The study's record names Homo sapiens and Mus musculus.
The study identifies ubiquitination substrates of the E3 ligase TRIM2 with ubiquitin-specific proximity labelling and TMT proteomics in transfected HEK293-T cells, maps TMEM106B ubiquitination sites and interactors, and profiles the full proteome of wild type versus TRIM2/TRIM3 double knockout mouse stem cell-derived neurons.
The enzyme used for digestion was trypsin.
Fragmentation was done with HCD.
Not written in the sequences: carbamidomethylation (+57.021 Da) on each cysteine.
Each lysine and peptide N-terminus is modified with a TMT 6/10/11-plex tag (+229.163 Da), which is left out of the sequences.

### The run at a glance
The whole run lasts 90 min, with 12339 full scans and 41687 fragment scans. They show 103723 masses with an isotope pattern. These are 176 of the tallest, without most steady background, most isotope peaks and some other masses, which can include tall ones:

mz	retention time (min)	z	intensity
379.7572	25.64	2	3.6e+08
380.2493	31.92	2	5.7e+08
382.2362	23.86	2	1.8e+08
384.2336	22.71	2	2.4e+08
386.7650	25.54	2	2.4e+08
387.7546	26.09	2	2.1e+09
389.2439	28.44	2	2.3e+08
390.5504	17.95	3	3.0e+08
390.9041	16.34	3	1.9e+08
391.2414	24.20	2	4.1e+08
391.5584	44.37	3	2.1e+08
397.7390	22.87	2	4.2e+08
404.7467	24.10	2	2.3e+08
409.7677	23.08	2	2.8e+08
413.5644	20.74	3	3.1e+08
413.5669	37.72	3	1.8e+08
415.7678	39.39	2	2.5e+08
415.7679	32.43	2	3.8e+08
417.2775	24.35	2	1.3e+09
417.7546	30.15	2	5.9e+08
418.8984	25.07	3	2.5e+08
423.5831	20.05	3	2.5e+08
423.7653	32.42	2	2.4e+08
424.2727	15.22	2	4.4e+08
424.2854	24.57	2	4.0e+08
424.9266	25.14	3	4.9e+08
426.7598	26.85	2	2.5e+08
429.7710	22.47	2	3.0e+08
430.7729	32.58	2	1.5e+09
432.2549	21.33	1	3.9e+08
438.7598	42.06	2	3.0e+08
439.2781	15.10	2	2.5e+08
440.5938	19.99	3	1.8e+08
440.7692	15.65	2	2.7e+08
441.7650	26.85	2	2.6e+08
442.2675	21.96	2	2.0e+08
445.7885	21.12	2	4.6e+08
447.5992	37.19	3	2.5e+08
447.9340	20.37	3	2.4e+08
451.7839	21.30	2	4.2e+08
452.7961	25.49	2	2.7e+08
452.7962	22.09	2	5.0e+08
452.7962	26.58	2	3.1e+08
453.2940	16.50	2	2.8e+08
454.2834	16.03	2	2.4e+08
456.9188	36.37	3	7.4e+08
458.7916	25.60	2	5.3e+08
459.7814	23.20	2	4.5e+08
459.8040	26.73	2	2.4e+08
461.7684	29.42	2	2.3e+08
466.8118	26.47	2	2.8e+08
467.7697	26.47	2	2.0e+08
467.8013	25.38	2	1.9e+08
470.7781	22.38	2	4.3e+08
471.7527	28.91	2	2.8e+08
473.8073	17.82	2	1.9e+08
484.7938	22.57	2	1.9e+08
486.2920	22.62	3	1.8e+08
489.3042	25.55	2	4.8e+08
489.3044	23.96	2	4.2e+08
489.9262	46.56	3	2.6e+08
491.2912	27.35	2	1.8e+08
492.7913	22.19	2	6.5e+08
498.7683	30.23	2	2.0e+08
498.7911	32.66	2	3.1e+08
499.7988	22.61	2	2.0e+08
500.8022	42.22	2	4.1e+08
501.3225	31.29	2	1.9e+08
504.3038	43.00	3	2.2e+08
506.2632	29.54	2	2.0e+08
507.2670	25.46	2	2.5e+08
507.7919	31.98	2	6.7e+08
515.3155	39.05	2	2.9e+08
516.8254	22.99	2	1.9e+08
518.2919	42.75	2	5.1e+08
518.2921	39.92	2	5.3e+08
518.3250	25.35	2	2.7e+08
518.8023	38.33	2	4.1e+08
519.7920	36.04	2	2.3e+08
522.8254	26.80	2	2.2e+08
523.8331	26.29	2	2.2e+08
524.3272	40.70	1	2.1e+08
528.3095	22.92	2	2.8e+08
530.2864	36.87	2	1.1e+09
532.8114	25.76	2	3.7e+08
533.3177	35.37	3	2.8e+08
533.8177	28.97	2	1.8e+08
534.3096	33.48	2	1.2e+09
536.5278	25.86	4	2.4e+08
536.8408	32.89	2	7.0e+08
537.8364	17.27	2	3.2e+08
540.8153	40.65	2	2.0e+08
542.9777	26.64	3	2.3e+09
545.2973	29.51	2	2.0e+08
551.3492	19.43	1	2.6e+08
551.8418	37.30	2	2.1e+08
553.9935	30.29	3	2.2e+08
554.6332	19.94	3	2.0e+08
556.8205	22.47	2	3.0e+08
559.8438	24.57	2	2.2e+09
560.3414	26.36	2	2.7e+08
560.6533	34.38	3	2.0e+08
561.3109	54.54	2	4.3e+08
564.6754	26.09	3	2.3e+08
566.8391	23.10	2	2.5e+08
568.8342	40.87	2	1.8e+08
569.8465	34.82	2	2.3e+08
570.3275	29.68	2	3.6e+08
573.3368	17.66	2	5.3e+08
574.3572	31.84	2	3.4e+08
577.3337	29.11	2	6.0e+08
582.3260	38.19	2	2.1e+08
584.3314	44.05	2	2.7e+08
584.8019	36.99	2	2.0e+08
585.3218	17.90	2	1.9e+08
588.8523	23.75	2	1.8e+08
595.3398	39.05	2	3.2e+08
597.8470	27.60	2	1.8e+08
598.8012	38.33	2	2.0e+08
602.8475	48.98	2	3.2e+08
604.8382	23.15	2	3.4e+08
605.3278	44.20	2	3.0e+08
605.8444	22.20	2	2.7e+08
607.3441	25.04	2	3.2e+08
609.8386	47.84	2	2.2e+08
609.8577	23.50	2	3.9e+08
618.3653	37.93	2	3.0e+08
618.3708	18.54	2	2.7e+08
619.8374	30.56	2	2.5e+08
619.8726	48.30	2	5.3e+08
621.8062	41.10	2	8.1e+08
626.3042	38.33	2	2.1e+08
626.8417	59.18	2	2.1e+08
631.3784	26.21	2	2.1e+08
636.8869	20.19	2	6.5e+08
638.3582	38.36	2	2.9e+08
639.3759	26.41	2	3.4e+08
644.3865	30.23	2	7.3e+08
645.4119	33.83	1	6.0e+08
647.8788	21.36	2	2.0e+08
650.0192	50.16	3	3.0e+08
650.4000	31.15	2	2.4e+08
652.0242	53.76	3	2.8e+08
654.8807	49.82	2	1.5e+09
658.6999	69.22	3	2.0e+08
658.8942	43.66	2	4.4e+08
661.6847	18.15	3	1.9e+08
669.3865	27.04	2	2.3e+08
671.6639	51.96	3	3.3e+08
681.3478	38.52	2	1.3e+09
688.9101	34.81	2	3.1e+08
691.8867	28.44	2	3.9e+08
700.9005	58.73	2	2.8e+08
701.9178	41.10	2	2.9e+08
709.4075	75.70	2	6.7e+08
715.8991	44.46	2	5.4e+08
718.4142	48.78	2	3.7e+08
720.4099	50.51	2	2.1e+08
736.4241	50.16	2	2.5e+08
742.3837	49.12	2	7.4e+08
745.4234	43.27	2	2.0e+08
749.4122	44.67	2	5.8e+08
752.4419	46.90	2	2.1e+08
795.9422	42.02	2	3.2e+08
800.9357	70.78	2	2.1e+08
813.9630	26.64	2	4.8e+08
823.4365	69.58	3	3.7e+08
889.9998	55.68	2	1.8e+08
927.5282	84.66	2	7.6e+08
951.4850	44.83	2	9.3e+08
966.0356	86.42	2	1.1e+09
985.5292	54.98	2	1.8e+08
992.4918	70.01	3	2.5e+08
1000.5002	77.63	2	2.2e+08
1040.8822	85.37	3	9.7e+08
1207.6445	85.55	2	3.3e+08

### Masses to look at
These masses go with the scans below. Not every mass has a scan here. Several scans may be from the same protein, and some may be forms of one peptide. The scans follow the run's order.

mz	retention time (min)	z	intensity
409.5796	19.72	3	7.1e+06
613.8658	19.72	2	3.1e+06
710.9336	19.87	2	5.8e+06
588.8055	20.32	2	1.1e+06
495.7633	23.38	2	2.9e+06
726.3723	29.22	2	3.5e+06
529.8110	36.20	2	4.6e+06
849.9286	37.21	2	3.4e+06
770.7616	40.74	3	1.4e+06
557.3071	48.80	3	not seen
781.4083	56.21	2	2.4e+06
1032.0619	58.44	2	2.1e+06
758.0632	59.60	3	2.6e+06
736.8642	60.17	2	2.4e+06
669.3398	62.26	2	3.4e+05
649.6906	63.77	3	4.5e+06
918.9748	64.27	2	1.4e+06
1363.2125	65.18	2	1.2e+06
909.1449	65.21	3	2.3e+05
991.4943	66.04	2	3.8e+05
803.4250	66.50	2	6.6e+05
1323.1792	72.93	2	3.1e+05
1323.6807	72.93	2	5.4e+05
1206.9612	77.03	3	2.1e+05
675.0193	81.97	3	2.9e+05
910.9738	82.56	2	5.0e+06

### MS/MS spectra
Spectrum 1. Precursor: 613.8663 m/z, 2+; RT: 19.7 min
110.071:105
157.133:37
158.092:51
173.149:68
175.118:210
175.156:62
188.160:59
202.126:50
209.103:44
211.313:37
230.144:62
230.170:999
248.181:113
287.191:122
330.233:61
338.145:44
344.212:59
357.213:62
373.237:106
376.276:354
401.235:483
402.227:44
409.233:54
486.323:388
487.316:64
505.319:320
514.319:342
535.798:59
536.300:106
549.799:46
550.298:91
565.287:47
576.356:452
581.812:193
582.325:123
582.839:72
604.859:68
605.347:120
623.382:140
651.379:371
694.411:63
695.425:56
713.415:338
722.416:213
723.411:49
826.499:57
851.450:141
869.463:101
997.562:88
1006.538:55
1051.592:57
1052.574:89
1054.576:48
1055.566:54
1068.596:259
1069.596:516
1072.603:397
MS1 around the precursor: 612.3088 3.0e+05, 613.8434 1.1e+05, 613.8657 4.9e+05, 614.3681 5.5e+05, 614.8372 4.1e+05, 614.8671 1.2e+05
Shortlist: {"GNIHAEK": "99%"}
Annotated peaks:
110.071:105 immonium H
157.133:37 none
158.092:51 none
173.149:68 none
175.118:210 none
175.156:62 none
188.160:59 none
202.126:50 none
209.103:44 HA internal
211.313:37 none
230.144:62 none
230.170:999 intact tag
248.181:113 none
287.191:122 b1
330.233:61 none
338.145:44 HAE internal
344.212:59 none
357.213:62 y4^2
373.237:106 a2
376.276:354 y1
401.235:483 b2
402.227:44 none
409.233:54 none
486.323:388 a3
487.316:64 none
505.319:320 y2
514.319:342 b3
535.798:59 none
536.300:106 none
549.799:46 none
550.298:91 none
565.287:47 none
576.356:452 y3
581.812:193 none
582.325:123 none
582.839:72 none
604.859:68 precursor-18^2
605.347:120 none
623.382:140 a4
651.379:371 b4
694.411:63 none
695.425:56 none
713.415:338 y4
722.416:213 b5
723.411:49 none
826.499:57 y5
851.450:141 b6
869.463:101 none
997.562:88 none
1006.538:55 none
1051.592:57 none
1052.574:89 none
1054.576:48 none
1055.566:54 none
1068.596:259 none
1069.596:516 none
1072.603:397 none

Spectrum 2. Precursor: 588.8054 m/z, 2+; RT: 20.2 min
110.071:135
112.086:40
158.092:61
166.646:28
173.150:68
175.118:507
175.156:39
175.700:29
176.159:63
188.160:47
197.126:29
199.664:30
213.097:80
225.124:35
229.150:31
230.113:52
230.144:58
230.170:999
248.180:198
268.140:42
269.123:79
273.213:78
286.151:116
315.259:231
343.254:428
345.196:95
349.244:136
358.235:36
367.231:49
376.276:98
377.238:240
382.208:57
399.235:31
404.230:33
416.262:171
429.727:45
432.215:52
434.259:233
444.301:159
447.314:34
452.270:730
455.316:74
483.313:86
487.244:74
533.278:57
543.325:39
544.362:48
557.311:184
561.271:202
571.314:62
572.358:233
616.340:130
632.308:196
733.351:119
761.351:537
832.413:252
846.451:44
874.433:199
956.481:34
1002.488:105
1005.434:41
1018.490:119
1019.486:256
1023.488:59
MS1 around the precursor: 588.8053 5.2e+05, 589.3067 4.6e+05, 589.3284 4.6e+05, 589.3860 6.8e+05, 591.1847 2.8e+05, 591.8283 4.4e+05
Shortlist: {"DSEAELQR": "75%"}
Annotated peaks:
110.071:135 none
112.086:40 immonium R-17
158.092:61 y1-17
166.646:28 none
173.150:68 none
175.118:507 y1
175.156:39 none
175.700:29 none
176.159:63 none
188.160:47 none
197.126:29 none
199.664:30 none
213.097:80 none
225.124:35 none
229.150:31 none
230.113:52 none
230.144:58 none
230.170:999 intact tag
248.180:198 none
268.140:42 none
269.123:79 none
273.213:78 none
286.151:116 y2-17
315.259:231 none
343.254:428 none
345.196:95 b1
349.244:136 none
358.235:36 none
367.231:49 none
376.276:98 none
377.238:240 none
382.208:57 none
399.235:31 y3-17
404.230:33 a2
416.262:171 y3
429.727:45 none
432.215:52 none
434.259:233 none
444.301:159 none
447.314:34 none
452.270:730 none
455.316:74 none
483.313:86 none
487.244:74 none
533.278:57 a3
543.325:39 none
544.362:48 none
557.311:184 none
561.271:202 b3
571.314:62 none
572.358:233 none
616.340:130 y5
632.308:196 b4
733.351:119 a5
761.351:537 b5
832.413:252 y7
846.451:44 none
874.433:199 b6
956.481:34 none
1002.488:105 b7
1005.434:41 none
1018.490:119 none
1019.486:256 none
1023.488:59 none

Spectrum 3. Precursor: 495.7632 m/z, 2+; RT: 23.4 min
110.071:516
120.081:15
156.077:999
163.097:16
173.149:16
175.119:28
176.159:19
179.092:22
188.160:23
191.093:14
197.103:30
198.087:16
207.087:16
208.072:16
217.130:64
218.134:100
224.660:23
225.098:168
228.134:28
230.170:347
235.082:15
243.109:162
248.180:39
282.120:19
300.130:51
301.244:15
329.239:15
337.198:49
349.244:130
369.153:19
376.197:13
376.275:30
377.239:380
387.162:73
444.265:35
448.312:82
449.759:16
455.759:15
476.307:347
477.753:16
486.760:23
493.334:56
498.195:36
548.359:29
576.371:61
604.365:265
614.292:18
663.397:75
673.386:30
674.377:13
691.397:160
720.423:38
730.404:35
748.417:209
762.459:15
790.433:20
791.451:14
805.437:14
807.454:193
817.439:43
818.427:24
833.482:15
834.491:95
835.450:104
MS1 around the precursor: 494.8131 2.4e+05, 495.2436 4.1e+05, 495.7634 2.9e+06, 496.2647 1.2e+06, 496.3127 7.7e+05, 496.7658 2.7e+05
Shortlist: {"FVQSGSH": "99%"}
Annotated peaks:
110.071:516 immonium H
120.081:15 immonium F
156.077:999 y1
163.097:16 none
173.149:16 none
175.119:28 none
176.159:19 none
179.092:22 none
188.160:23 none
191.093:14 none
197.103:30 none
198.087:16 none
207.087:16 none
208.072:16 none
217.130:64 none
218.134:100 none
224.660:23 none
225.098:168 y2-18
228.134:28 VQ internal
230.170:347 intact tag
235.082:15 none
243.109:162 y2
248.180:39 none
282.120:19 y3-18
300.130:51 y3
301.244:15 none
329.239:15 none
337.198:49 none
349.244:130 a1
369.153:19 y4-18
376.197:13 none
376.275:30 none
377.239:380 b1
387.162:73 y4
444.265:35 none
448.312:82 a2
449.759:16 none
455.759:15 none
476.307:347 b2
477.753:16 none
486.760:23 precursor-18^2
493.334:56 none
498.195:36 y5-17
548.359:29 none
576.371:61 a3
604.365:265 b3
614.292:18 y6
663.397:75 none
673.386:30 b4-18
674.377:13 b4-17
691.397:160 b4
720.423:38 a5
730.404:35 b5-18
748.417:209 b5
762.459:15 none
790.433:20 none
791.451:14 none
805.437:14 none
807.454:193 a6
817.439:43 b6-18
818.427:24 b6-17
833.482:15 none
834.491:95 none
835.450:104 b6

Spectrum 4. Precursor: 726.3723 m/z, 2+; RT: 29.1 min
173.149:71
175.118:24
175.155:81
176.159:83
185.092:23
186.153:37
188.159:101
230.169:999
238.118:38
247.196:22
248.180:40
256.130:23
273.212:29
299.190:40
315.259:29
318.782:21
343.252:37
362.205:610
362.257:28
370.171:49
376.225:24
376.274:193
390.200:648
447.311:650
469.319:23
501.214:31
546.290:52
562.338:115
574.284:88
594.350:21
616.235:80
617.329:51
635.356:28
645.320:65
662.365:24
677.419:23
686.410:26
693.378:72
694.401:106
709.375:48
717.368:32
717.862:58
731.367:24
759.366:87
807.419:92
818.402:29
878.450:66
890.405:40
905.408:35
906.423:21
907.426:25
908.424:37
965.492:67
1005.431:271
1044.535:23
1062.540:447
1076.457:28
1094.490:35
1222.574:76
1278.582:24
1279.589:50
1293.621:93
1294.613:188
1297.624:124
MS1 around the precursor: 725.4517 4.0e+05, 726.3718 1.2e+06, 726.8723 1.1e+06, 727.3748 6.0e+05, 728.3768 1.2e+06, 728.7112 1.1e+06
Shortlist: {"CPSANMDAK": "99%"}
Annotated peaks:
173.149:71 none
175.118:24 none
175.155:81 none
176.159:83 none
185.092:23 PS internal
186.153:37 none
188.159:101 none
230.169:999 intact tag
238.118:38 PSA-18 internal
247.196:22 none
248.180:40 none
256.130:23 PSA internal
273.212:29 none
299.190:40 none
315.259:29 none
318.782:21 none
343.252:37 none
362.205:610 a1
362.257:28 none
370.171:49 PSAN internal
376.225:24 none
376.274:193 y1
390.200:648 b1
447.311:650 y2
469.319:23 none
501.214:31 PSANM internal
546.290:52 a3
562.338:115 y3
574.284:88 b3
594.350:21 none
616.235:80 PSANMD internal
617.329:51 a4
635.356:28 none
645.320:65 b4
662.365:24 none
677.419:23 none
686.410:26 none
693.378:72 y4
694.401:106 none
709.375:48 none
717.368:32 precursor-18^2
717.862:58 precursor-17^2
731.367:24 a5
759.366:87 b5
807.419:92 y5
818.402:29 none
878.450:66 y6
890.405:40 b6
905.408:35 none
906.423:21 none
907.426:25 none
908.424:37 none
965.492:67 y7
1005.431:271 b7
1044.535:23 y8-18
1062.540:447 y8
1076.457:28 b8
1094.490:35 none
1222.574:76 none
1278.582:24 none
1279.589:50 none
1293.621:93 none
1294.613:188 none
1297.624:124 none

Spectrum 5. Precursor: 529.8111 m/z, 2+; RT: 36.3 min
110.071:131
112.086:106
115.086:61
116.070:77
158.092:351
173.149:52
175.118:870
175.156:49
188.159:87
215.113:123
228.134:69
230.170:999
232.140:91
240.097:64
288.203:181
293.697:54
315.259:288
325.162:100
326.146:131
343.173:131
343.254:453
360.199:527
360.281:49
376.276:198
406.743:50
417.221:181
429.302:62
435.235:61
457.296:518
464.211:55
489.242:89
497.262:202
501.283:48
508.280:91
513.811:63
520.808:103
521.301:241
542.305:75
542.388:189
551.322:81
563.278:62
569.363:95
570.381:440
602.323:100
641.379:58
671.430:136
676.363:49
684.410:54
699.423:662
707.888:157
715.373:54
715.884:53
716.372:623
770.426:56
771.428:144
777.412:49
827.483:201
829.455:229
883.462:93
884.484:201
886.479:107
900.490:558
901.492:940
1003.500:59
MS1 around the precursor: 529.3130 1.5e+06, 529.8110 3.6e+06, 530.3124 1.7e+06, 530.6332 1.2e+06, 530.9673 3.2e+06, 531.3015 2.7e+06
Shortlist: {"LNLEQGR": "99%"}
Annotated peaks:
110.071:131 none
112.086:106 immonium R-17
115.086:61 none
116.070:77 none
158.092:351 y1-17
173.149:52 none
175.118:870 y1
175.156:49 none
188.159:87 none
215.113:123 y2-17
228.134:69 NL internal
230.170:999 intact tag
232.140:91 y2
240.097:64 none
288.203:181 none
293.697:54 none
315.259:288 a1
325.162:100 none
326.146:131 none
343.173:131 y3-17
343.254:453 b1
360.199:527 y3
360.281:49 none
376.276:198 none
406.743:50 none
417.221:181 none
429.302:62 a2
435.235:61 none
457.296:518 b2
464.211:55 none
489.242:89 y4
497.262:202 none
501.283:48 none
508.280:91 none
513.811:63 none
520.808:103 precursor-18^2
521.301:241 precursor-17^2
542.305:75 none
542.388:189 a3
551.322:81 none
563.278:62 none
569.363:95 none
570.381:440 b3
602.323:100 y5
641.379:58 none
671.430:136 a4
676.363:49 none
684.410:54 none
699.423:662 b4
707.888:157 none
715.373:54 none
715.884:53 none
716.372:623 y6
770.426:56 none
771.428:144 none
777.412:49 none
827.483:201 b5
829.455:229 none
883.462:93 none
884.484:201 none
886.479:107 none
900.490:558 none
901.492:940 none
1003.500:59 none

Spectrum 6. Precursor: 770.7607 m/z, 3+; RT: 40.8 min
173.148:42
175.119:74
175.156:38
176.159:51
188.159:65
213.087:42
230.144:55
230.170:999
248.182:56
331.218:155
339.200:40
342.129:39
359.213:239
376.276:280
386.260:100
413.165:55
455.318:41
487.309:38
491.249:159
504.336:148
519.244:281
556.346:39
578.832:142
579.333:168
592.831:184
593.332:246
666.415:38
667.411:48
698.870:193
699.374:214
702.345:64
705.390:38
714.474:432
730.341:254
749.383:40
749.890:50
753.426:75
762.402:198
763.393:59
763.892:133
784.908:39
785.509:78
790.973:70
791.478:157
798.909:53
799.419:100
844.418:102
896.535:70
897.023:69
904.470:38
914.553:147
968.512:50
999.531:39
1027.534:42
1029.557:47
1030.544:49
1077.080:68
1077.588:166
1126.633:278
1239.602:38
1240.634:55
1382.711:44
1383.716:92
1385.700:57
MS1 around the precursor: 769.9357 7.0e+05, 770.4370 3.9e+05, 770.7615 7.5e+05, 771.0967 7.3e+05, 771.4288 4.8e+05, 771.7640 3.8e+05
Shortlist: {"ECPNPKPDEAPLQK": "99%"}
Annotated peaks:
173.148:42 none
175.119:74 none
175.156:38 none
176.159:51 none
188.159:65 none
213.087:42 PD internal
230.144:55 none
230.170:999 intact tag
248.182:56 none
331.218:155 a1
339.200:40 none
342.129:39 PDE internal
359.213:239 b1
376.276:280 y1
386.260:100 none
413.165:55 PDEA internal
455.318:41 PK internal
487.309:38 y2-17
491.249:159 a2
504.336:148 y2
519.244:281 b2
556.346:39 none
578.832:142 none
579.333:168 none
592.831:184 b6^2
593.332:246 b6^2 iso1
666.415:38 PNPK internal
667.411:48 none
698.870:193 b8^2
699.374:214 b8^2 iso1
702.345:64 a4
705.390:38 none
714.474:432 y4
730.341:254 b4
749.383:40 none
749.890:50 none
753.426:75 none
762.402:198 none
763.393:59 b9^2
763.892:133 none
784.908:39 none
785.509:78 y5
790.973:70 y10^2
791.478:157 none
798.909:53 b10^2
799.419:100 none
844.418:102 none
896.535:70 none
897.023:69 none
904.470:38 none
914.553:147 y6
968.512:50 none
999.531:39 none
1027.534:42 none
1029.557:47 none
1030.544:49 none
1077.080:68 none
1077.588:166 none
1126.633:278 y8
1239.602:38 none
1240.634:55 none
1382.711:44 none
1383.716:92 none
1385.700:57 none

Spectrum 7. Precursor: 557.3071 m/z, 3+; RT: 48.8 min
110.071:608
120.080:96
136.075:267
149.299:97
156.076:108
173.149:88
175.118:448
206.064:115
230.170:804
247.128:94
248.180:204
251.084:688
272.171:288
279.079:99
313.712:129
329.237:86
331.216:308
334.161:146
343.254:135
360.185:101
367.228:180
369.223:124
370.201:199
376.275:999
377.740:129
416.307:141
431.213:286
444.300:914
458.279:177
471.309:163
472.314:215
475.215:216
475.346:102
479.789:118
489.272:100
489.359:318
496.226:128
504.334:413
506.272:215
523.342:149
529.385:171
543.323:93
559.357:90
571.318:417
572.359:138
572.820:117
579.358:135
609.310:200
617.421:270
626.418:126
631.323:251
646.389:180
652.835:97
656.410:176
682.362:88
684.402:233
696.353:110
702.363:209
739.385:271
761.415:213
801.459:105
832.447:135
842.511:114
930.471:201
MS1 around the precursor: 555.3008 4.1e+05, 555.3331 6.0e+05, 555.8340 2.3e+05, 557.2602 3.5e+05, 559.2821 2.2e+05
Shortlist: {"HLSDGVADSGLTLR": "99%"}
Annotated peaks:
110.071:608 immonium H
120.080:96 none
136.075:267 none
149.299:97 none
156.076:108 none
173.149:88 none
175.118:448 y1
206.064:115 none
230.170:804 intact tag
247.128:94 none
248.180:204 none
251.084:688 none
272.171:288 none
279.079:99 none
313.712:129 none
329.237:86 none
331.216:308 none
334.161:146 none
343.254:135 none
360.185:101 none
367.228:180 b1
369.223:124 none
370.201:199 b5^2
376.275:999 none
377.740:129 none
416.307:141 none
431.213:286 none
444.300:914 none
458.279:177 none
471.309:163 none
472.314:215 none
475.215:216 none
475.346:102 none
479.789:118 none
489.272:100 none
489.359:318 none
496.226:128 none
504.334:413 none
506.272:215 none
523.342:149 none
529.385:171 none
543.323:93 none
559.357:90 y5
571.318:417 none
572.359:138 none
572.820:117 none
579.358:135 none
609.310:200 none
617.421:270 none
626.418:126 none
631.323:251 none
646.389:180 y6
652.835:97 none
656.410:176 none
682.362:88 b4
684.402:233 none
696.353:110 none
702.363:209 none
739.385:271 b5
761.415:213 y7
801.459:105 none
832.447:135 y8
842.511:114 none
930.471:201 none
Further peaks fit a co-eluting peptide: TANDAVELHIK (3+), giving y1 376.275, y2 489.359, y3 626.418, b4 631.323, b5 702.363, b7 930.471

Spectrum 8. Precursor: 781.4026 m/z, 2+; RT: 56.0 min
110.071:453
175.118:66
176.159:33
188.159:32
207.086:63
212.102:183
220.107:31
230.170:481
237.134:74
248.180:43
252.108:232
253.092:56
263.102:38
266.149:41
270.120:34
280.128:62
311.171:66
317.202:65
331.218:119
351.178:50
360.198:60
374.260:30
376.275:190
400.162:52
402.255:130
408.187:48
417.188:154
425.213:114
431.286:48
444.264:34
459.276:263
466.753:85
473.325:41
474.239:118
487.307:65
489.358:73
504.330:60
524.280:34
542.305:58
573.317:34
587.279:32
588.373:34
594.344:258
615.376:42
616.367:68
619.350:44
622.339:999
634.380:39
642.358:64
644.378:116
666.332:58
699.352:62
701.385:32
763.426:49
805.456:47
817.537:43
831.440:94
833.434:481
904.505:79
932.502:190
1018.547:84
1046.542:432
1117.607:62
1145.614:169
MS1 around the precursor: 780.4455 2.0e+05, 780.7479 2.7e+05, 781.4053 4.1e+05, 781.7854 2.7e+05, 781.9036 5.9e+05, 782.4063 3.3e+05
Shortlist: {"TAGYPNVNVHNF": "99%"}
Annotated peaks:
110.071:453 immonium H
175.118:66 none
176.159:33 none
188.159:32 none
207.086:63 none
212.102:183 PN internal
220.107:31 none
230.170:481 intact tag
237.134:74 VH internal
248.180:43 none
252.108:232 HN internal
253.092:56 none
263.102:38 y2-17
266.149:41 none
270.120:34 none
280.128:62 y2
311.171:66 PNV internal
317.202:65 none
331.218:119 b1
351.178:50 NVH internal
360.198:60 none
374.260:30 a2
376.275:190 none
400.162:52 y3-17
402.255:130 b2
408.187:48 none
417.188:154 y3
425.213:114 PNVN internal
431.286:48 none
444.264:34 none
459.276:263 b3
466.753:85 none
473.325:41 none
474.239:118 none
487.307:65 none
489.358:73 none
504.330:60 none
524.280:34 PNVNV internal
542.305:58 none
573.317:34 none
587.279:32 none
588.373:34 none
594.344:258 a4
615.376:42 none
616.367:68 none
619.350:44 none
622.339:999 b4
634.380:39 none
642.358:64 none
644.378:116 none
666.332:58 none
699.352:62 none
701.385:32 b5-18
763.426:49 none
805.456:47 none
817.537:43 none
831.440:94 none
833.434:481 b6
904.505:79 a7
932.502:190 b7
1018.547:84 a8
1046.542:432 b8
1117.607:62 none
1145.614:169 b9

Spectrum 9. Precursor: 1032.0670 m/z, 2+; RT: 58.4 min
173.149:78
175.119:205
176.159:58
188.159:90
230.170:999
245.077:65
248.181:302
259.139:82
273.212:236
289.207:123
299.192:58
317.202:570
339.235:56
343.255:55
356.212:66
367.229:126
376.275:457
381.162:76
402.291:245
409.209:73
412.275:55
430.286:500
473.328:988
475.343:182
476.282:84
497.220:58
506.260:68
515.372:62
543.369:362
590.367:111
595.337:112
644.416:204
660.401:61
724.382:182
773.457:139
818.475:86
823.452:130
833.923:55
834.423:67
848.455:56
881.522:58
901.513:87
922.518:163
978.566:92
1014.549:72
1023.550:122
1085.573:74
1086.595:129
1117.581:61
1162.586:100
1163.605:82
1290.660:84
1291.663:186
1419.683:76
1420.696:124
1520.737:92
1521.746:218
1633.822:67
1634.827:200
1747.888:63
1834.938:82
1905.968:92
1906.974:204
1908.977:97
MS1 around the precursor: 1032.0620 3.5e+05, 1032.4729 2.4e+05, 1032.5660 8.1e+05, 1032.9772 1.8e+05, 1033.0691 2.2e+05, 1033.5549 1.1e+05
Shortlist: {"SILTEQESQASAITVTR": "90%"}
Annotated peaks:
173.149:78 none
175.119:205 y1
176.159:58 none
188.159:90 none
230.170:999 intact tag
245.077:65 none
248.181:302 none
259.139:82 y2-17
273.212:236 none
289.207:123 a1
299.192:58 none
317.202:570 b1
339.235:56 none
343.255:55 none
356.212:66 none
367.229:126 none
376.275:457 none
381.162:76 none
402.291:245 a2
409.209:73 none
412.275:55 b2-18
430.286:500 b2
473.328:988 none
475.343:182 none
476.282:84 y4
497.220:58 none
506.260:68 none
515.372:62 a3
543.369:362 b3
590.367:111 none
595.337:112 none
644.416:204 b4
660.401:61 y6
724.382:182 none
773.457:139 b5
818.475:86 y8
823.452:130 none
833.923:55 none
834.423:67 none
848.455:56 none
881.522:58 none
901.513:87 b6
922.518:163 none
978.566:92 none
1014.549:72 none
1023.550:122 precursor-17^2
1085.573:74 none
1086.595:129 none
1117.581:61 b8
1162.586:100 y11
1163.605:82 none
1290.660:84 y12
1291.663:186 none
1419.683:76 y13
1420.696:124 y13 iso1
1520.737:92 y14
1521.746:218 none
1633.822:67 y15
1634.827:200 none
1747.888:63 none
1834.938:82 none
1905.968:92 none
1906.974:204 none
1908.977:97 none

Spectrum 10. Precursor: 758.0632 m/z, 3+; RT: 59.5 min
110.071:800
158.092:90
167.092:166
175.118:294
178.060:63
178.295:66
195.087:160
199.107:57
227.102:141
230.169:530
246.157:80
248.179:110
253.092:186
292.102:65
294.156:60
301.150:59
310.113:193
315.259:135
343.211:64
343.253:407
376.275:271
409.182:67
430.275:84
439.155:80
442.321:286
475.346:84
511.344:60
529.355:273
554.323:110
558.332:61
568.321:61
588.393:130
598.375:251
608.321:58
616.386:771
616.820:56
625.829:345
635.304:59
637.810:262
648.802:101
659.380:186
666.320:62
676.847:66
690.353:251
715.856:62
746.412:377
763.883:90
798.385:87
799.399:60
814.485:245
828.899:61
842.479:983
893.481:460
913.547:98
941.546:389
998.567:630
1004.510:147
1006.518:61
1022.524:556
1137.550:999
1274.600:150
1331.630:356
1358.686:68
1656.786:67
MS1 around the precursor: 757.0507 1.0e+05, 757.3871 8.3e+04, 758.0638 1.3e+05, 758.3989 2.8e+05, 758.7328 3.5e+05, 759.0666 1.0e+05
Shortlist: {"LVSSPEVGHDEFSTQALAR": "99%"}
Annotated peaks:
110.071:800 immonium H
158.092:90 y1-17
167.092:166 GH-28 internal
175.118:294 y1
178.060:63 none
178.295:66 none
195.087:160 GH internal
199.107:57 PE-28 internal
227.102:141 PE internal
230.169:530 intact tag
246.157:80 y2
248.179:110 none
253.092:186 HD internal
292.102:65 none
294.156:60 VGH internal
301.150:59 TQA internal
310.113:193 GHD internal
315.259:135 a1
343.211:64 none
343.253:407 b1
376.275:271 none
409.182:67 VGHD internal
430.275:84 y4
439.155:80 GHDE internal
442.321:286 b2
475.346:84 none
511.344:60 b3-18
529.355:273 b3
554.323:110 none
558.332:61 y5
568.321:61 b9^2
588.393:130 a4
598.375:251 b4-18
608.321:58 none
616.386:771 b4
616.820:56 b10-18^2
625.829:345 b10^2
635.304:59 none
637.810:262 y11^2
648.802:101 none
659.380:186 y6
666.320:62 y12^2
676.847:66 none
690.353:251 b11^2
715.856:62 y13^2
746.412:377 y7
763.883:90 b12^2
798.385:87 b13-18^2
799.399:60 none
814.485:245 a6
828.899:61 y15^2
842.479:983 b6
893.481:460 y8
913.547:98 a7
941.546:389 b7
998.567:630 b8
1004.510:147 y9-18
1006.518:61 none
1022.524:556 y9
1137.550:999 y10
1274.600:150 y11
1331.630:356 y12
1358.686:68 none
1656.786:67 y15

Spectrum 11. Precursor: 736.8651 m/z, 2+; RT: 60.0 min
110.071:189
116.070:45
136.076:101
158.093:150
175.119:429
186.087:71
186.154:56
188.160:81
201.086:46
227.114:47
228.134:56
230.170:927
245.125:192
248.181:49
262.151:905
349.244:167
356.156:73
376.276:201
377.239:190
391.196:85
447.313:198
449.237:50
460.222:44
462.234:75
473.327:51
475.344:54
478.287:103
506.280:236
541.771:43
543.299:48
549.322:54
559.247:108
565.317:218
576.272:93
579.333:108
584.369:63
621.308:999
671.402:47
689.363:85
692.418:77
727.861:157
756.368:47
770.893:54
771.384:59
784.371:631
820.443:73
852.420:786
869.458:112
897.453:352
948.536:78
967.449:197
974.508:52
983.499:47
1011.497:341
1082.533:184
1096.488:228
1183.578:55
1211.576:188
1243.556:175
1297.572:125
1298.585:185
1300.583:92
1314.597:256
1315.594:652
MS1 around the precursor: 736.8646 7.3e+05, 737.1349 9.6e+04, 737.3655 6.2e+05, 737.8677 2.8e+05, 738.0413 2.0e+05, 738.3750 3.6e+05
Shortlist: {"FEDYLNAESR": "99%"}
Annotated peaks:
110.071:189 none
116.070:45 none
136.076:101 immonium Y
158.093:150 y1-17
175.119:429 y1
186.087:71 NA internal
186.154:56 none
188.160:81 none
201.086:46 AE internal
227.114:47 none
228.134:56 LN internal
230.170:927 intact tag
245.125:192 y2-17
248.181:49 none
262.151:905 y2
349.244:167 a1
356.156:73 none
376.276:201 none
377.239:190 b1
391.196:85 y3
447.313:198 none
449.237:50 none
460.222:44 none
462.234:75 y4
473.327:51 none
475.344:54 none
478.287:103 a2
506.280:236 b2
541.771:43 none
543.299:48 none
549.322:54 none
559.247:108 y5-17
565.317:218 none
576.272:93 y5
579.333:108 none
584.369:63 none
621.308:999 b3
671.402:47 none
689.363:85 y6
692.418:77 none
727.861:157 precursor-18^2
756.368:47 none
770.893:54 none
771.384:59 none
784.371:631 b4
820.443:73 none
852.420:786 y7
869.458:112 a5
897.453:352 b5
948.536:78 none
967.449:197 y8
974.508:52 none
983.499:47 a6
1011.497:341 b6
1082.533:184 b7
1096.488:228 y9
1183.578:55 a8
1211.576:188 b8
1243.556:175 none
1297.572:125 none
1298.585:185 none
1300.583:92 none
1314.597:256 none
1315.594:652 none

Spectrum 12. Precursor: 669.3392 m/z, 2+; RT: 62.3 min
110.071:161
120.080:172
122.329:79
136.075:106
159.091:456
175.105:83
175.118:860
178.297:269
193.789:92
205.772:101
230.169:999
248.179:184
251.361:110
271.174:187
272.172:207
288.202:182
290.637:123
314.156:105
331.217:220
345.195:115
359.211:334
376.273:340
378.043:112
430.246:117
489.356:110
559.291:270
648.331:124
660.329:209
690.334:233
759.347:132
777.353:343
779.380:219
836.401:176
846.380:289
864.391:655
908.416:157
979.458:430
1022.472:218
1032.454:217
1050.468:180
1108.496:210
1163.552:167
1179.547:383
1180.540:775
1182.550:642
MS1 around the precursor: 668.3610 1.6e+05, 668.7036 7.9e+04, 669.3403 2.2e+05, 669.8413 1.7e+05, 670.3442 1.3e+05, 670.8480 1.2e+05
Shortlist: {"EAEMSSWLR": "99%"}
Annotated peaks:
110.071:161 none
120.080:172 none
122.329:79 none
136.075:106 none
159.091:456 immonium W
175.105:83 none
175.118:860 y1
178.297:269 none
193.789:92 none
205.772:101 none
230.169:999 intact tag
248.179:184 none
251.361:110 none
271.174:187 y2-17
272.172:207 none
288.202:182 y2
290.637:123 none
314.156:105 none
331.217:220 a1
345.195:115 none
359.211:334 b1
376.273:340 none
378.043:112 none
430.246:117 b2
489.356:110 none
559.291:270 b3
648.331:124 none
660.329:209 precursor-18^2
690.334:233 b4
759.347:132 b5-18
777.353:343 b5
779.380:219 y6
836.401:176 a6
846.380:289 b6-18
864.391:655 b6
908.416:157 y7
979.458:430 y8
1022.472:218 a7
1032.454:217 b7-18
1050.468:180 b7
1108.496:210 none
1163.552:167 b8
1179.547:383 none
1180.540:775 none
1182.550:642 none

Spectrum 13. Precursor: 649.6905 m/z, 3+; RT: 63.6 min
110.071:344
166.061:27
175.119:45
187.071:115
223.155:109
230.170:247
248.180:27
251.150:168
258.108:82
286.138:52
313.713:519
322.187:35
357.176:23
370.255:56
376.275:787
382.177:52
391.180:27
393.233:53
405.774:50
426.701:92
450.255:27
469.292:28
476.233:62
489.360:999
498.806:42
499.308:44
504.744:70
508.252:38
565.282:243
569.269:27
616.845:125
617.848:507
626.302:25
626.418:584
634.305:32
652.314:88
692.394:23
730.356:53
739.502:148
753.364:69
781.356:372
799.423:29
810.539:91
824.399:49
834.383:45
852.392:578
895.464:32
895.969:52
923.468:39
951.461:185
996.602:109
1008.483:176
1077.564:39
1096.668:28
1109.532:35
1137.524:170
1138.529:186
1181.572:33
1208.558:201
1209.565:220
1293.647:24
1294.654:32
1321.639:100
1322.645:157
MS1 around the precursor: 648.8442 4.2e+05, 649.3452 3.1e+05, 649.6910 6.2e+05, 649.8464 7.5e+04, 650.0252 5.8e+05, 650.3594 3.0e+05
Shortlist: {"YGDSEAVGEALHLK": "99%"}
Annotated peaks:
110.071:344 immonium H
166.061:27 none
175.119:45 none
187.071:115 GE internal
223.155:109 LH-28 internal
230.170:247 intact tag
248.180:27 none
251.150:168 LH internal
258.108:82 GEA internal
286.138:52 VGE internal
313.713:519 y3^2
322.187:35 ALH internal
357.176:23 EAVG internal
370.255:56 y4^2
376.275:787 y1
382.177:52 none
391.180:27 none
393.233:53 b1
405.774:50 y5^2
426.701:92 none
450.255:27 b2
469.292:28 none
476.233:62 none
489.360:999 y2
498.806:42 y7^2
499.308:44 y7^2 iso1
504.744:70 none
508.252:38 none
565.282:243 b3
569.269:27 none
616.845:125 none
617.848:507 none
626.302:25 none
626.418:584 y3
634.305:32 b4-18
652.314:88 b4
692.394:23 none
730.356:53 none
739.502:148 y4
753.364:69 a5
781.356:372 b5
799.423:29 none
810.539:91 y5
824.399:49 a6
834.383:45 b6-18
852.392:578 b6
895.464:32 none
895.969:52 none
923.468:39 a7
951.461:185 b7
996.602:109 y7
1008.483:176 b8
1077.564:39 none
1096.668:28 none
1109.532:35 a9
1137.524:170 b9
1138.529:186 b9 iso1
1181.572:33 none
1208.558:201 b10
1209.565:220 b10 iso1
1293.647:24 a11
1294.654:32 a11 iso1
1321.639:100 b11
1322.645:157 b11 iso1

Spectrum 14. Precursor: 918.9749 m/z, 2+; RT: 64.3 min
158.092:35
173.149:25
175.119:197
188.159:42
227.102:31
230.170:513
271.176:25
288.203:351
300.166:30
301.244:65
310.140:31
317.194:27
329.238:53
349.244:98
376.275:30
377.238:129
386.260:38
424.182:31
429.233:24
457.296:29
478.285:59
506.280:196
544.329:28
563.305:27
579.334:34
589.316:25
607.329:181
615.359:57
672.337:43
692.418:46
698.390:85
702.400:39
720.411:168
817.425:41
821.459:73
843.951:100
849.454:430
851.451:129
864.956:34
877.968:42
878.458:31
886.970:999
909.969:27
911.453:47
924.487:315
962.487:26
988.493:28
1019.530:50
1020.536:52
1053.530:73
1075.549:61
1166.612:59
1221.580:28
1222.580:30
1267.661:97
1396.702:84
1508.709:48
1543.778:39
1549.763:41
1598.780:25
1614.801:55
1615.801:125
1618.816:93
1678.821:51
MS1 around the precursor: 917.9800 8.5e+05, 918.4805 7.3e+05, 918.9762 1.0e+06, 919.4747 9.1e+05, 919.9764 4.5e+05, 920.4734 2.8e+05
Shortlist: {"FETLEPEM(ox)NALAAR": "99%"}
Annotated peaks:
158.092:35 y1-17
173.149:25 none
175.119:197 y1
188.159:42 none
227.102:31 none
230.170:513 intact tag
271.176:25 none
288.203:351 none
300.166:30 y3-17
301.244:65 none
310.140:31 none
317.194:27 y3
329.238:53 none
349.244:98 a1
376.275:30 none
377.238:129 b1
386.260:38 none
424.182:31 none
429.233:24 none
457.296:29 none
478.285:59 a2
506.280:196 b2
544.329:28 none
563.305:27 none
579.334:34 a3
589.316:25 b3-18
607.329:181 b3
615.359:57 y6
672.337:43 none
692.418:46 a4
698.390:85 y7-64
702.400:39 b4-18
720.411:168 b4
817.425:41 none
821.459:73 a5
843.951:100 none
849.454:430 b5
851.451:129 none
864.956:34 none
877.968:42 none
878.458:31 none
886.970:999 precursor-64^2
909.969:27 precursor-18^2
911.453:47 none
924.487:315 y9-64
962.487:26 none
988.493:28 y9
1019.530:50 none
1020.536:52 none
1053.530:73 y10-64
1075.549:61 b7
1166.612:59 y11-64
1221.580:28 none
1222.580:30 b8
1267.661:97 y12-64
1396.702:84 y13-64
1508.709:48 none
1543.778:39 none
1549.763:41 none
1598.780:25 none
1614.801:55 none
1615.801:125 none
1618.816:93 none
1678.821:51 none

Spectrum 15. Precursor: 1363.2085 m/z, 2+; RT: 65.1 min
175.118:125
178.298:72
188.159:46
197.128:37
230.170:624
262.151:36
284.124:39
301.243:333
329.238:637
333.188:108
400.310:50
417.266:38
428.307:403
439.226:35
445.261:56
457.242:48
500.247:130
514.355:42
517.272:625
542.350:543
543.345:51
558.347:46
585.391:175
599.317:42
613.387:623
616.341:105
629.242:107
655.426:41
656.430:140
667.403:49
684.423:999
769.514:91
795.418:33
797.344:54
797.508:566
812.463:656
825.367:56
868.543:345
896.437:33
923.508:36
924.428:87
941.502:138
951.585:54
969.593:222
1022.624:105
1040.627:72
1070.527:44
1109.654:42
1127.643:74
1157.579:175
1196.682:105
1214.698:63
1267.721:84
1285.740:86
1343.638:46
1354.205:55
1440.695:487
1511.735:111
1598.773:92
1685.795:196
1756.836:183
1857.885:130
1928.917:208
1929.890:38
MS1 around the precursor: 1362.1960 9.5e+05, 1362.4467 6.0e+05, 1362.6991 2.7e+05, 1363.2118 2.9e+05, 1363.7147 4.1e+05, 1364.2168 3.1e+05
Shortlist: {"VVNAAIATASSAPGESEEPVVPSASR": "99%"}
Annotated peaks:
175.118:125 y1
178.298:72 none
188.159:46 none
197.128:37 PV internal
230.170:624 intact tag
262.151:36 y2
284.124:39 PGE internal
301.243:333 a1
329.238:637 b1
333.188:108 y3
400.310:50 a2
417.266:38 none
428.307:403 b2
439.226:35 none
445.261:56 none
457.242:48 none
500.247:130 y5-17
514.355:42 a3
517.272:625 y5
542.350:543 b3
543.345:51 none
558.347:46 none
585.391:175 a4
599.317:42 y6-17
613.387:623 b4
616.341:105 y6
629.242:107 PGESEE internal
655.426:41 none
656.430:140 a5
667.403:49 b5-17
684.423:999 b5
769.514:91 a6
795.418:33 none
797.344:54 none
797.508:566 b6
812.463:656 y8
825.367:56 none
868.543:345 b7
896.437:33 none
923.508:36 none
924.428:87 none
941.502:138 y9
951.585:54 b8-18
969.593:222 b8
1022.624:105 b9-18
1040.627:72 b9
1070.527:44 none
1109.654:42 b10-18
1127.643:74 none
1157.579:175 y11
1196.682:105 b11-18
1214.698:63 b11
1267.721:84 b12-18
1285.740:86 b12
1343.638:46 y13
1354.205:55 precursor-18^2
1440.695:487 y14
1511.735:111 y15
1598.773:92 y16
1685.795:196 y17
1756.836:183 y18
1857.885:130 y19
1928.917:208 y20
1929.890:38 none

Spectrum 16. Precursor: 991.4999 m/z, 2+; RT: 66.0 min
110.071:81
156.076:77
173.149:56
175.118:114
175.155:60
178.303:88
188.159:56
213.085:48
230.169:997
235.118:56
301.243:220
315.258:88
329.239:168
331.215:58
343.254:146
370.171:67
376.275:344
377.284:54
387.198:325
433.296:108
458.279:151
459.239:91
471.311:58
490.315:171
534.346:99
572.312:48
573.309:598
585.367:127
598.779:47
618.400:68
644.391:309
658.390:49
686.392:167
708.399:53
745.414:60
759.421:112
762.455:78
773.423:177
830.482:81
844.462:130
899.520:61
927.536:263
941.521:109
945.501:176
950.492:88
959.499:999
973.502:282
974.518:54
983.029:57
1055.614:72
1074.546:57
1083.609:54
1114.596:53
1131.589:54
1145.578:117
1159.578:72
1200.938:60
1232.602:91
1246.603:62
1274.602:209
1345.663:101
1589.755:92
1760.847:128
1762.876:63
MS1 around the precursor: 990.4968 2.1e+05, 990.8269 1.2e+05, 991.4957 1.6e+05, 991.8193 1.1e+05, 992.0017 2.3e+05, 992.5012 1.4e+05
Shortlist: {"VEDLSAEWDAM(ox)GGK": "99%"}
Annotated peaks:
110.071:81 none
156.076:77 none
173.149:56 none
175.118:114 none
175.155:60 none
178.303:88 none
188.159:56 none
213.085:48 none
230.169:997 intact tag
235.118:56 none
301.243:220 a1
315.258:88 none
329.239:168 b1
331.215:58 none
343.254:146 none
370.171:67 none
376.275:344 y1
377.284:54 none
387.198:325 none
433.296:108 y2
458.279:151 b2
459.239:91 none
471.311:58 none
490.315:171 y3
534.346:99 none
572.312:48 none
573.309:598 b3
585.367:127 none
598.779:47 none
618.400:68 none
644.391:309 y5-64
658.390:49 none
686.392:167 b4
708.399:53 y5
745.414:60 none
759.421:112 y6-64
762.455:78 none
773.423:177 b5
830.482:81 none
844.462:130 b6
899.520:61 none
927.536:263 none
941.521:109 none
945.501:176 y7-64
950.492:88 none
959.499:999 precursor-64^2
973.502:282 b7
974.518:54 none
983.029:57 none
1055.614:72 none
1074.546:57 y8-64
1083.609:54 none
1114.596:53 none
1131.589:54 a8
1145.578:117 y9-64
1159.578:72 b8
1200.938:60 none
1232.602:91 y10-64
1246.603:62 none
1274.602:209 b9
1345.663:101 b10
1589.755:92 y13-64
1760.847:128 none
1762.876:63 none

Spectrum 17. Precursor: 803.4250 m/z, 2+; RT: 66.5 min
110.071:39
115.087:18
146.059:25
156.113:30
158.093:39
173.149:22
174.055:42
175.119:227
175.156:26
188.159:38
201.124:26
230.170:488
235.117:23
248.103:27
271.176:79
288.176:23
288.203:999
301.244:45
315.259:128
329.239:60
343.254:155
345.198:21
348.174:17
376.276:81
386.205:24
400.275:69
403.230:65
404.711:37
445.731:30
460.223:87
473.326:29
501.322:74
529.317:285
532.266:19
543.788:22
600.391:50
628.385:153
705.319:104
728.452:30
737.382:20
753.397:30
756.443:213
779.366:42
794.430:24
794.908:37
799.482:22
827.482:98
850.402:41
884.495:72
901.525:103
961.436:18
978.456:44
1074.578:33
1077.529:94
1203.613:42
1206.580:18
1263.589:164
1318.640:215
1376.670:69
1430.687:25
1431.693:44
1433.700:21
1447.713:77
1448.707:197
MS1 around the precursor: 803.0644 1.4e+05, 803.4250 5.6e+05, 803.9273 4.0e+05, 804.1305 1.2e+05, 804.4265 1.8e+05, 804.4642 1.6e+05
Shortlist: {"LGEVQAGW(kyn)EDLR": "90%"}
Annotated peaks:
110.071:39 none
115.087:18 none
146.059:25 none
156.113:30 none
158.093:39 y1-17
173.149:22 none
174.055:42 none
175.119:227 y1
175.156:26 none
188.159:38 none
201.124:26 none
230.170:488 intact tag
235.117:23 none
248.103:27 GW(kyn) internal
271.176:79 y2-17
288.176:23 none
288.203:999 y2
301.244:45 none
315.259:128 a1
329.239:60 none
343.254:155 b1
345.198:21 none
348.174:17 none
376.276:81 none
386.205:24 y3-17
400.275:69 b2
403.230:65 y3
404.711:37 none
445.731:30 none
460.223:87 none
473.326:29 none
501.322:74 a3
529.317:285 b3
532.266:19 y4
543.788:22 none
600.391:50 a4
628.385:153 b4
705.319:104 y5-17
728.452:30 a5
737.382:20 none
753.397:30 none
756.443:213 b5
779.366:42 y6
794.430:24 precursor-18^2
794.908:37 precursor-17^2
799.482:22 a6
827.482:98 b6
850.402:41 y7
884.495:72 b7
901.525:103 none
961.436:18 y8-17
978.456:44 y8
1074.578:33 b8
1077.529:94 y9
1203.613:42 b9
1206.580:18 y10
1263.589:164 y11
1318.640:215 b10
1376.670:69 none
1430.687:25 none
1431.693:44 none
1433.700:21 none
1447.713:77 none
1448.707:197 none

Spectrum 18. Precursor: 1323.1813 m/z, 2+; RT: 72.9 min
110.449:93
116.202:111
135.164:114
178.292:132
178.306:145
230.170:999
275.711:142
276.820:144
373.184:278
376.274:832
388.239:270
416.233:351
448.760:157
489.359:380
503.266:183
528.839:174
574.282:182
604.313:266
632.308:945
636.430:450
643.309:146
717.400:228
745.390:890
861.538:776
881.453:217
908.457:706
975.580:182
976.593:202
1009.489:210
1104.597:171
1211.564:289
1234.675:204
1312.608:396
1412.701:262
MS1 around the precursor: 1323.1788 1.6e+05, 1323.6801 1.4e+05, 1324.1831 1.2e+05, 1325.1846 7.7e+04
Shortlist: {"GESELYTSDTVMQNPQFIK": "99%"}
Annotated peaks:
110.449:93 none
116.202:111 none
135.164:114 none
178.292:132 none
178.306:145 none
230.170:999 intact tag
275.711:142 none
276.820:144 none
373.184:278 PQF internal
376.274:832 y1
388.239:270 a2
416.233:351 b2
448.760:157 none
489.359:380 y2
503.266:183 b3
528.839:174 none
574.282:182 none
604.313:266 a4
632.308:945 b4
636.430:450 y3
643.309:146 none
717.400:228 a5
745.390:890 b5
861.538:776 y5
881.453:217 none
908.457:706 b6
975.580:182 y6
976.593:202 none
1009.489:210 none
1104.597:171 none
1211.564:289 b9
1234.675:204 y8
1312.608:396 b10
1412.701:262 none

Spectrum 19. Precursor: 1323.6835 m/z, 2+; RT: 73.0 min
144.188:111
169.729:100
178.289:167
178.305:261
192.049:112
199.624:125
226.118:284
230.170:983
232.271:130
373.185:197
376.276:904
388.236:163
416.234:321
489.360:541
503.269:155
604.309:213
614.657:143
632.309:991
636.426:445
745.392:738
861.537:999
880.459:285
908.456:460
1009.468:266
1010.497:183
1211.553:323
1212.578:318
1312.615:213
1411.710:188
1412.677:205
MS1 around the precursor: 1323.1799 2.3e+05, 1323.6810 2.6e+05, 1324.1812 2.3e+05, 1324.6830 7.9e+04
Shortlist: {"GESELYTSDTVMQNPQFIK isolated at M+1": "98%"}
Annotated peaks:
144.188:111 none
169.729:100 none
178.289:167 none
178.305:261 none
192.049:112 none
199.624:125 none
226.118:284 PQ internal
230.170:983 intact tag
232.271:130 none
373.185:197 PQF internal
376.276:904 y1
388.236:163 a2
416.234:321 b2
489.360:541 y2
503.269:155 b3
604.309:213 a4
614.657:143 none
632.309:991 b4
636.426:445 y3
745.392:738 b5
861.537:999 y5
880.459:285 a6
908.456:460 b6
1009.468:266 none
1010.497:183 none
1211.553:323 b9
1212.578:318 none
1312.615:213 b10
1411.710:188 none
1412.677:205 none

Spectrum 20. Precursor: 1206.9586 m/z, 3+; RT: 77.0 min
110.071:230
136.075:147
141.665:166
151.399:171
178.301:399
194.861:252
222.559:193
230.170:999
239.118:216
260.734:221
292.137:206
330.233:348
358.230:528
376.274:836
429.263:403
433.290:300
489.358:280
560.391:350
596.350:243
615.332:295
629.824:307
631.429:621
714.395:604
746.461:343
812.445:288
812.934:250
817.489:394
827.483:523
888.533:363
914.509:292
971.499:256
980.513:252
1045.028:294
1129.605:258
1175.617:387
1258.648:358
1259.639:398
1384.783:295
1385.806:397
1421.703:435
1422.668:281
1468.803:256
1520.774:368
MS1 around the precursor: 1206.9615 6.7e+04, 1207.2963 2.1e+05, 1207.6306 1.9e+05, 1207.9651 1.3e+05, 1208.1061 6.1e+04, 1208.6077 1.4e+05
Shortlist: {"QAEGVLSSQEYVLSHTEM(ox)PGTLQAADAAIK": "99%"}
Annotated peaks:
110.071:230 immonium H
136.075:147 immonium Y
141.665:166 none
151.399:171 none
178.301:399 none
194.861:252 none
222.559:193 none
230.170:999 intact tag
239.118:216 none
260.734:221 none
292.137:206 none
330.233:348 a1
358.230:528 b1
376.274:836 y1
429.263:403 b2
433.290:300 none
489.358:280 y2
560.391:350 y3
596.350:243 none
615.332:295 b4
629.824:307 none
631.429:621 y4
714.395:604 b5
746.461:343 y5
812.445:288 none
812.934:250 none
817.489:394 y6
827.483:523 b6
888.533:363 y7
914.509:292 b7
971.499:256 b16-17^2
980.513:252 none
1045.028:294 none
1129.605:258 b9
1175.617:387 none
1258.648:358 b10
1259.639:398 none
1384.783:295 y12
1385.806:397 none
1421.703:435 b11
1422.668:281 none
1468.803:256 none
1520.774:368 b12

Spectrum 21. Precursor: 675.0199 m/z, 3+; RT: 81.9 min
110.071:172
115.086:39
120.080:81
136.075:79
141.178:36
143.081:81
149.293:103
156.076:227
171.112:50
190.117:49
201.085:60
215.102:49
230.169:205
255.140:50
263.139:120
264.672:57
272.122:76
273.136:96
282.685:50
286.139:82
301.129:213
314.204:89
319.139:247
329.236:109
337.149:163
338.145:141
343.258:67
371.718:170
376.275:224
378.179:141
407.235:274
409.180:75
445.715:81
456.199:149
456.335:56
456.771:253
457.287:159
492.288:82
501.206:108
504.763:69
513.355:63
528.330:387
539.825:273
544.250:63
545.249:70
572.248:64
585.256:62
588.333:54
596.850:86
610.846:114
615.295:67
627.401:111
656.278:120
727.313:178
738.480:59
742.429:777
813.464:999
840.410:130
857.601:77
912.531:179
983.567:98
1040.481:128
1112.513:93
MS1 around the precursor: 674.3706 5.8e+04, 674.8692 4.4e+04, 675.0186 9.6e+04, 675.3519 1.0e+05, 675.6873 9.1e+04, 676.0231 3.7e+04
Shortlist: {"VQAVDAVAAELAAEHYH": "99%"}
Annotated peaks:
110.071:172 immonium H
115.086:39 AA-28 internal
120.080:81 none
136.075:79 immonium Y
141.178:36 none
143.081:81 AA internal
149.293:103 none
156.076:227 y1
171.112:50 AV internal
190.117:49 none
201.085:60 AE internal
215.102:49 VD internal
230.169:205 intact tag
255.140:50 none
263.139:120 none
264.672:57 none
272.122:76 AAE internal
273.136:96 none
282.685:50 none
286.139:82 AVD internal
301.129:213 y2-18
314.204:89 none
319.139:247 y2
329.236:109 b1
337.149:163 none
338.145:141 AEH internal
343.258:67 none
371.718:170 none
376.275:224 none
378.179:141 none
407.235:274 none
409.180:75 AAEH internal
445.715:81 none
456.199:149 y3
456.335:56 none
456.771:253 none
457.287:159 none
492.288:82 none
501.206:108 AEHY internal
504.763:69 none
513.355:63 none
528.330:387 b3
539.825:273 none
544.250:63 none
545.249:70 none
572.248:64 none
585.256:62 none
588.333:54 none
596.850:86 none
610.846:114 none
615.295:67 none
627.401:111 b4
656.278:120 y5
727.313:178 y6
738.480:59 none
742.429:777 b5
813.464:999 b6
840.410:130 none
857.601:77 none
912.531:179 b7
983.567:98 b8
1040.481:128 y9
1112.513:93 none

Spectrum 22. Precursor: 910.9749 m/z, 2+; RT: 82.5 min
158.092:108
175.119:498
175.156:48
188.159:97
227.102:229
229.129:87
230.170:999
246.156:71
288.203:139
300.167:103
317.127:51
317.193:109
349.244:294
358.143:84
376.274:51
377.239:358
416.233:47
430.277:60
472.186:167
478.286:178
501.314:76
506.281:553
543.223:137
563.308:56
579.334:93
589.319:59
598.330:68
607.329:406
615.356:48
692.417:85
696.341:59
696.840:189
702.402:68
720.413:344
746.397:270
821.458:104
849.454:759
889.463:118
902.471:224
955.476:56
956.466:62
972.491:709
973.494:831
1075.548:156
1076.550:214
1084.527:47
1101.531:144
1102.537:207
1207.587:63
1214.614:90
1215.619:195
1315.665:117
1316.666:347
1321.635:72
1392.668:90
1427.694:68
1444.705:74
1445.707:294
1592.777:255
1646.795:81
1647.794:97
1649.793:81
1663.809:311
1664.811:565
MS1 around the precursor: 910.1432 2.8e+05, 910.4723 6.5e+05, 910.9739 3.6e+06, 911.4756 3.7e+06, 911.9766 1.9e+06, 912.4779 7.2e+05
Against scan 14, the neutral mass is about 16.00 Da lighter. Recurring here: scan 14's b2, b3, b4, b5, b7, y1, y3 and y6. Moved by the same mass: that scan's y9 to 972.491.
Shortlist: {"FETLEPEMNALAAR": "99%"}
Annotated peaks:
158.092:108 y1-17
175.119:498 y1
175.156:48 none
188.159:97 none
227.102:229 EP internal
229.129:87 y2-17
230.170:999 intact tag
246.156:71 y2
288.203:139 none
300.167:103 y3-17
317.127:51 MNA internal
317.193:109 y3
349.244:294 a1
358.143:84 PEM internal
376.274:51 none
377.239:358 b1
416.233:47 none
430.277:60 y4
472.186:167 PEMN internal
478.286:178 a2
501.314:76 y5
506.281:553 b2
543.223:137 PEMNA internal
563.308:56 none
579.334:93 a3
589.319:59 b3-18
598.330:68 y6-17
607.329:406 b3
615.356:48 y6
692.417:85 a4
696.341:59 none
696.840:189 none
702.402:68 b4-18
720.413:344 b4
746.397:270 y7
821.458:104 a5
849.454:759 b5
889.463:118 none
902.471:224 none
955.476:56 none
956.466:62 none
972.491:709 y9
973.494:831 y9 iso1
1075.548:156 b7
1076.550:214 none
1084.527:47 none
1101.531:144 y10
1102.537:207 none
1207.587:63 none
1214.614:90 y11
1215.619:195 none
1315.665:117 y12
1316.666:347 none
1321.635:72 none
1392.668:90 none
1427.694:68 y13-17
1444.705:74 y13
1445.707:294 none
1592.777:255 none
1646.795:81 none
1647.794:97 none
1649.793:81 none
1663.809:311 none
1664.811:565 none

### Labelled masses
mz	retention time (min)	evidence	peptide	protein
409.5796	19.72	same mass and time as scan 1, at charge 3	GNIHAEK	Sptbn2
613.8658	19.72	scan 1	GNIHAEK	Sptbn2
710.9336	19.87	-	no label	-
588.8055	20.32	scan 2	DSEAELQR (uncertain)	Septin7, if the peptide is right
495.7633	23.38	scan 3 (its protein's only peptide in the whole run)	FVQSGSH	CAT (or a close relative) (rests on one peptide)
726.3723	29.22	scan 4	CPSANMDAK	Sugp2
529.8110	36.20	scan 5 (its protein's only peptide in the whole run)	LNLEQGR	Nol10 (rests on one peptide)
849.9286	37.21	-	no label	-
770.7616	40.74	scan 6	ECPNPKPDEAPLQK	Sema7a
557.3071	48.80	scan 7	HLSDGVADSGLTLR	Rhot1
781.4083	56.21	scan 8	TAGYPNVNVHNF	Sptbn2
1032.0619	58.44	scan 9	SILTEQESQASAITVTR	Rhot1
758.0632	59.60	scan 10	LVSSPEVGHDEFSTQALAR	Sptbn2
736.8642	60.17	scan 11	FEDYLNAESR	Septin7
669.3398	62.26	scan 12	EAEMSSWLR	Sptbn2
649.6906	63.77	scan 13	YGDSEAVGEALHLK	Sugp2
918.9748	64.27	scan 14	FETLEPEM(ox)NALAAR	Sptbn2
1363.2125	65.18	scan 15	VVNAAIATASSAPGESEEPVVPSASR	Sptbn2
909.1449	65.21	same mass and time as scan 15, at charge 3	VVNAAIATASSAPGESEEPVVPSASR	Sptbn2
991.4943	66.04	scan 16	VEDLSAEWDAM(ox)GGK	Fsd1
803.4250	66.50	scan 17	LGEVQAGW(kyn)EDLR	Sptbn2
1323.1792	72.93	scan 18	GESELYTSDTVMQNPQFIK	Sema7a
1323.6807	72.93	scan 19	GESELYTSDTVMQNPQFIK isolated at M+1	Sema7a
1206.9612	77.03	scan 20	QAEGVLSSQEYVLSHTEM(ox)PGTLQAADAAIK	Sptbn2
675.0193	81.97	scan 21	VQAVDAVAAELAAEHYH	Sptbn2
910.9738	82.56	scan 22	FETLEPEMNALAAR	Sptbn2

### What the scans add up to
- Scans 1, 8, 10, 12, 14, 15, 17, 20, 21 and 22: 9 peptides of Spectrin beta chain (Sptbn2, Q68FG2). These scans cover residues 190-201, 481-497, 769-787, 894-907, 1040-1051, 1183-1212, 1242-1248 and 2313-2347 of its 2388 residues.
- Scans 4 and 13: 2 peptides of SURP and G-patch domain-containing protein 2 (Sugp2, Q8CH09). These scans cover residues 22-35 and 758-766 of its 1067 residues.
- Scans 6, 18 and 19: 2 peptides of Semaphorin-7A (Sema7a, Q9QUR8). These scans cover residues 206-224 and 538-551 of its 664 residues.
- Scans 7 and 9: 2 peptides of Mitochondrial Rho GTPase 1 (Rhot1, Q8BG51). These scans cover residues 249-262 and 400-416 of its 631 residues.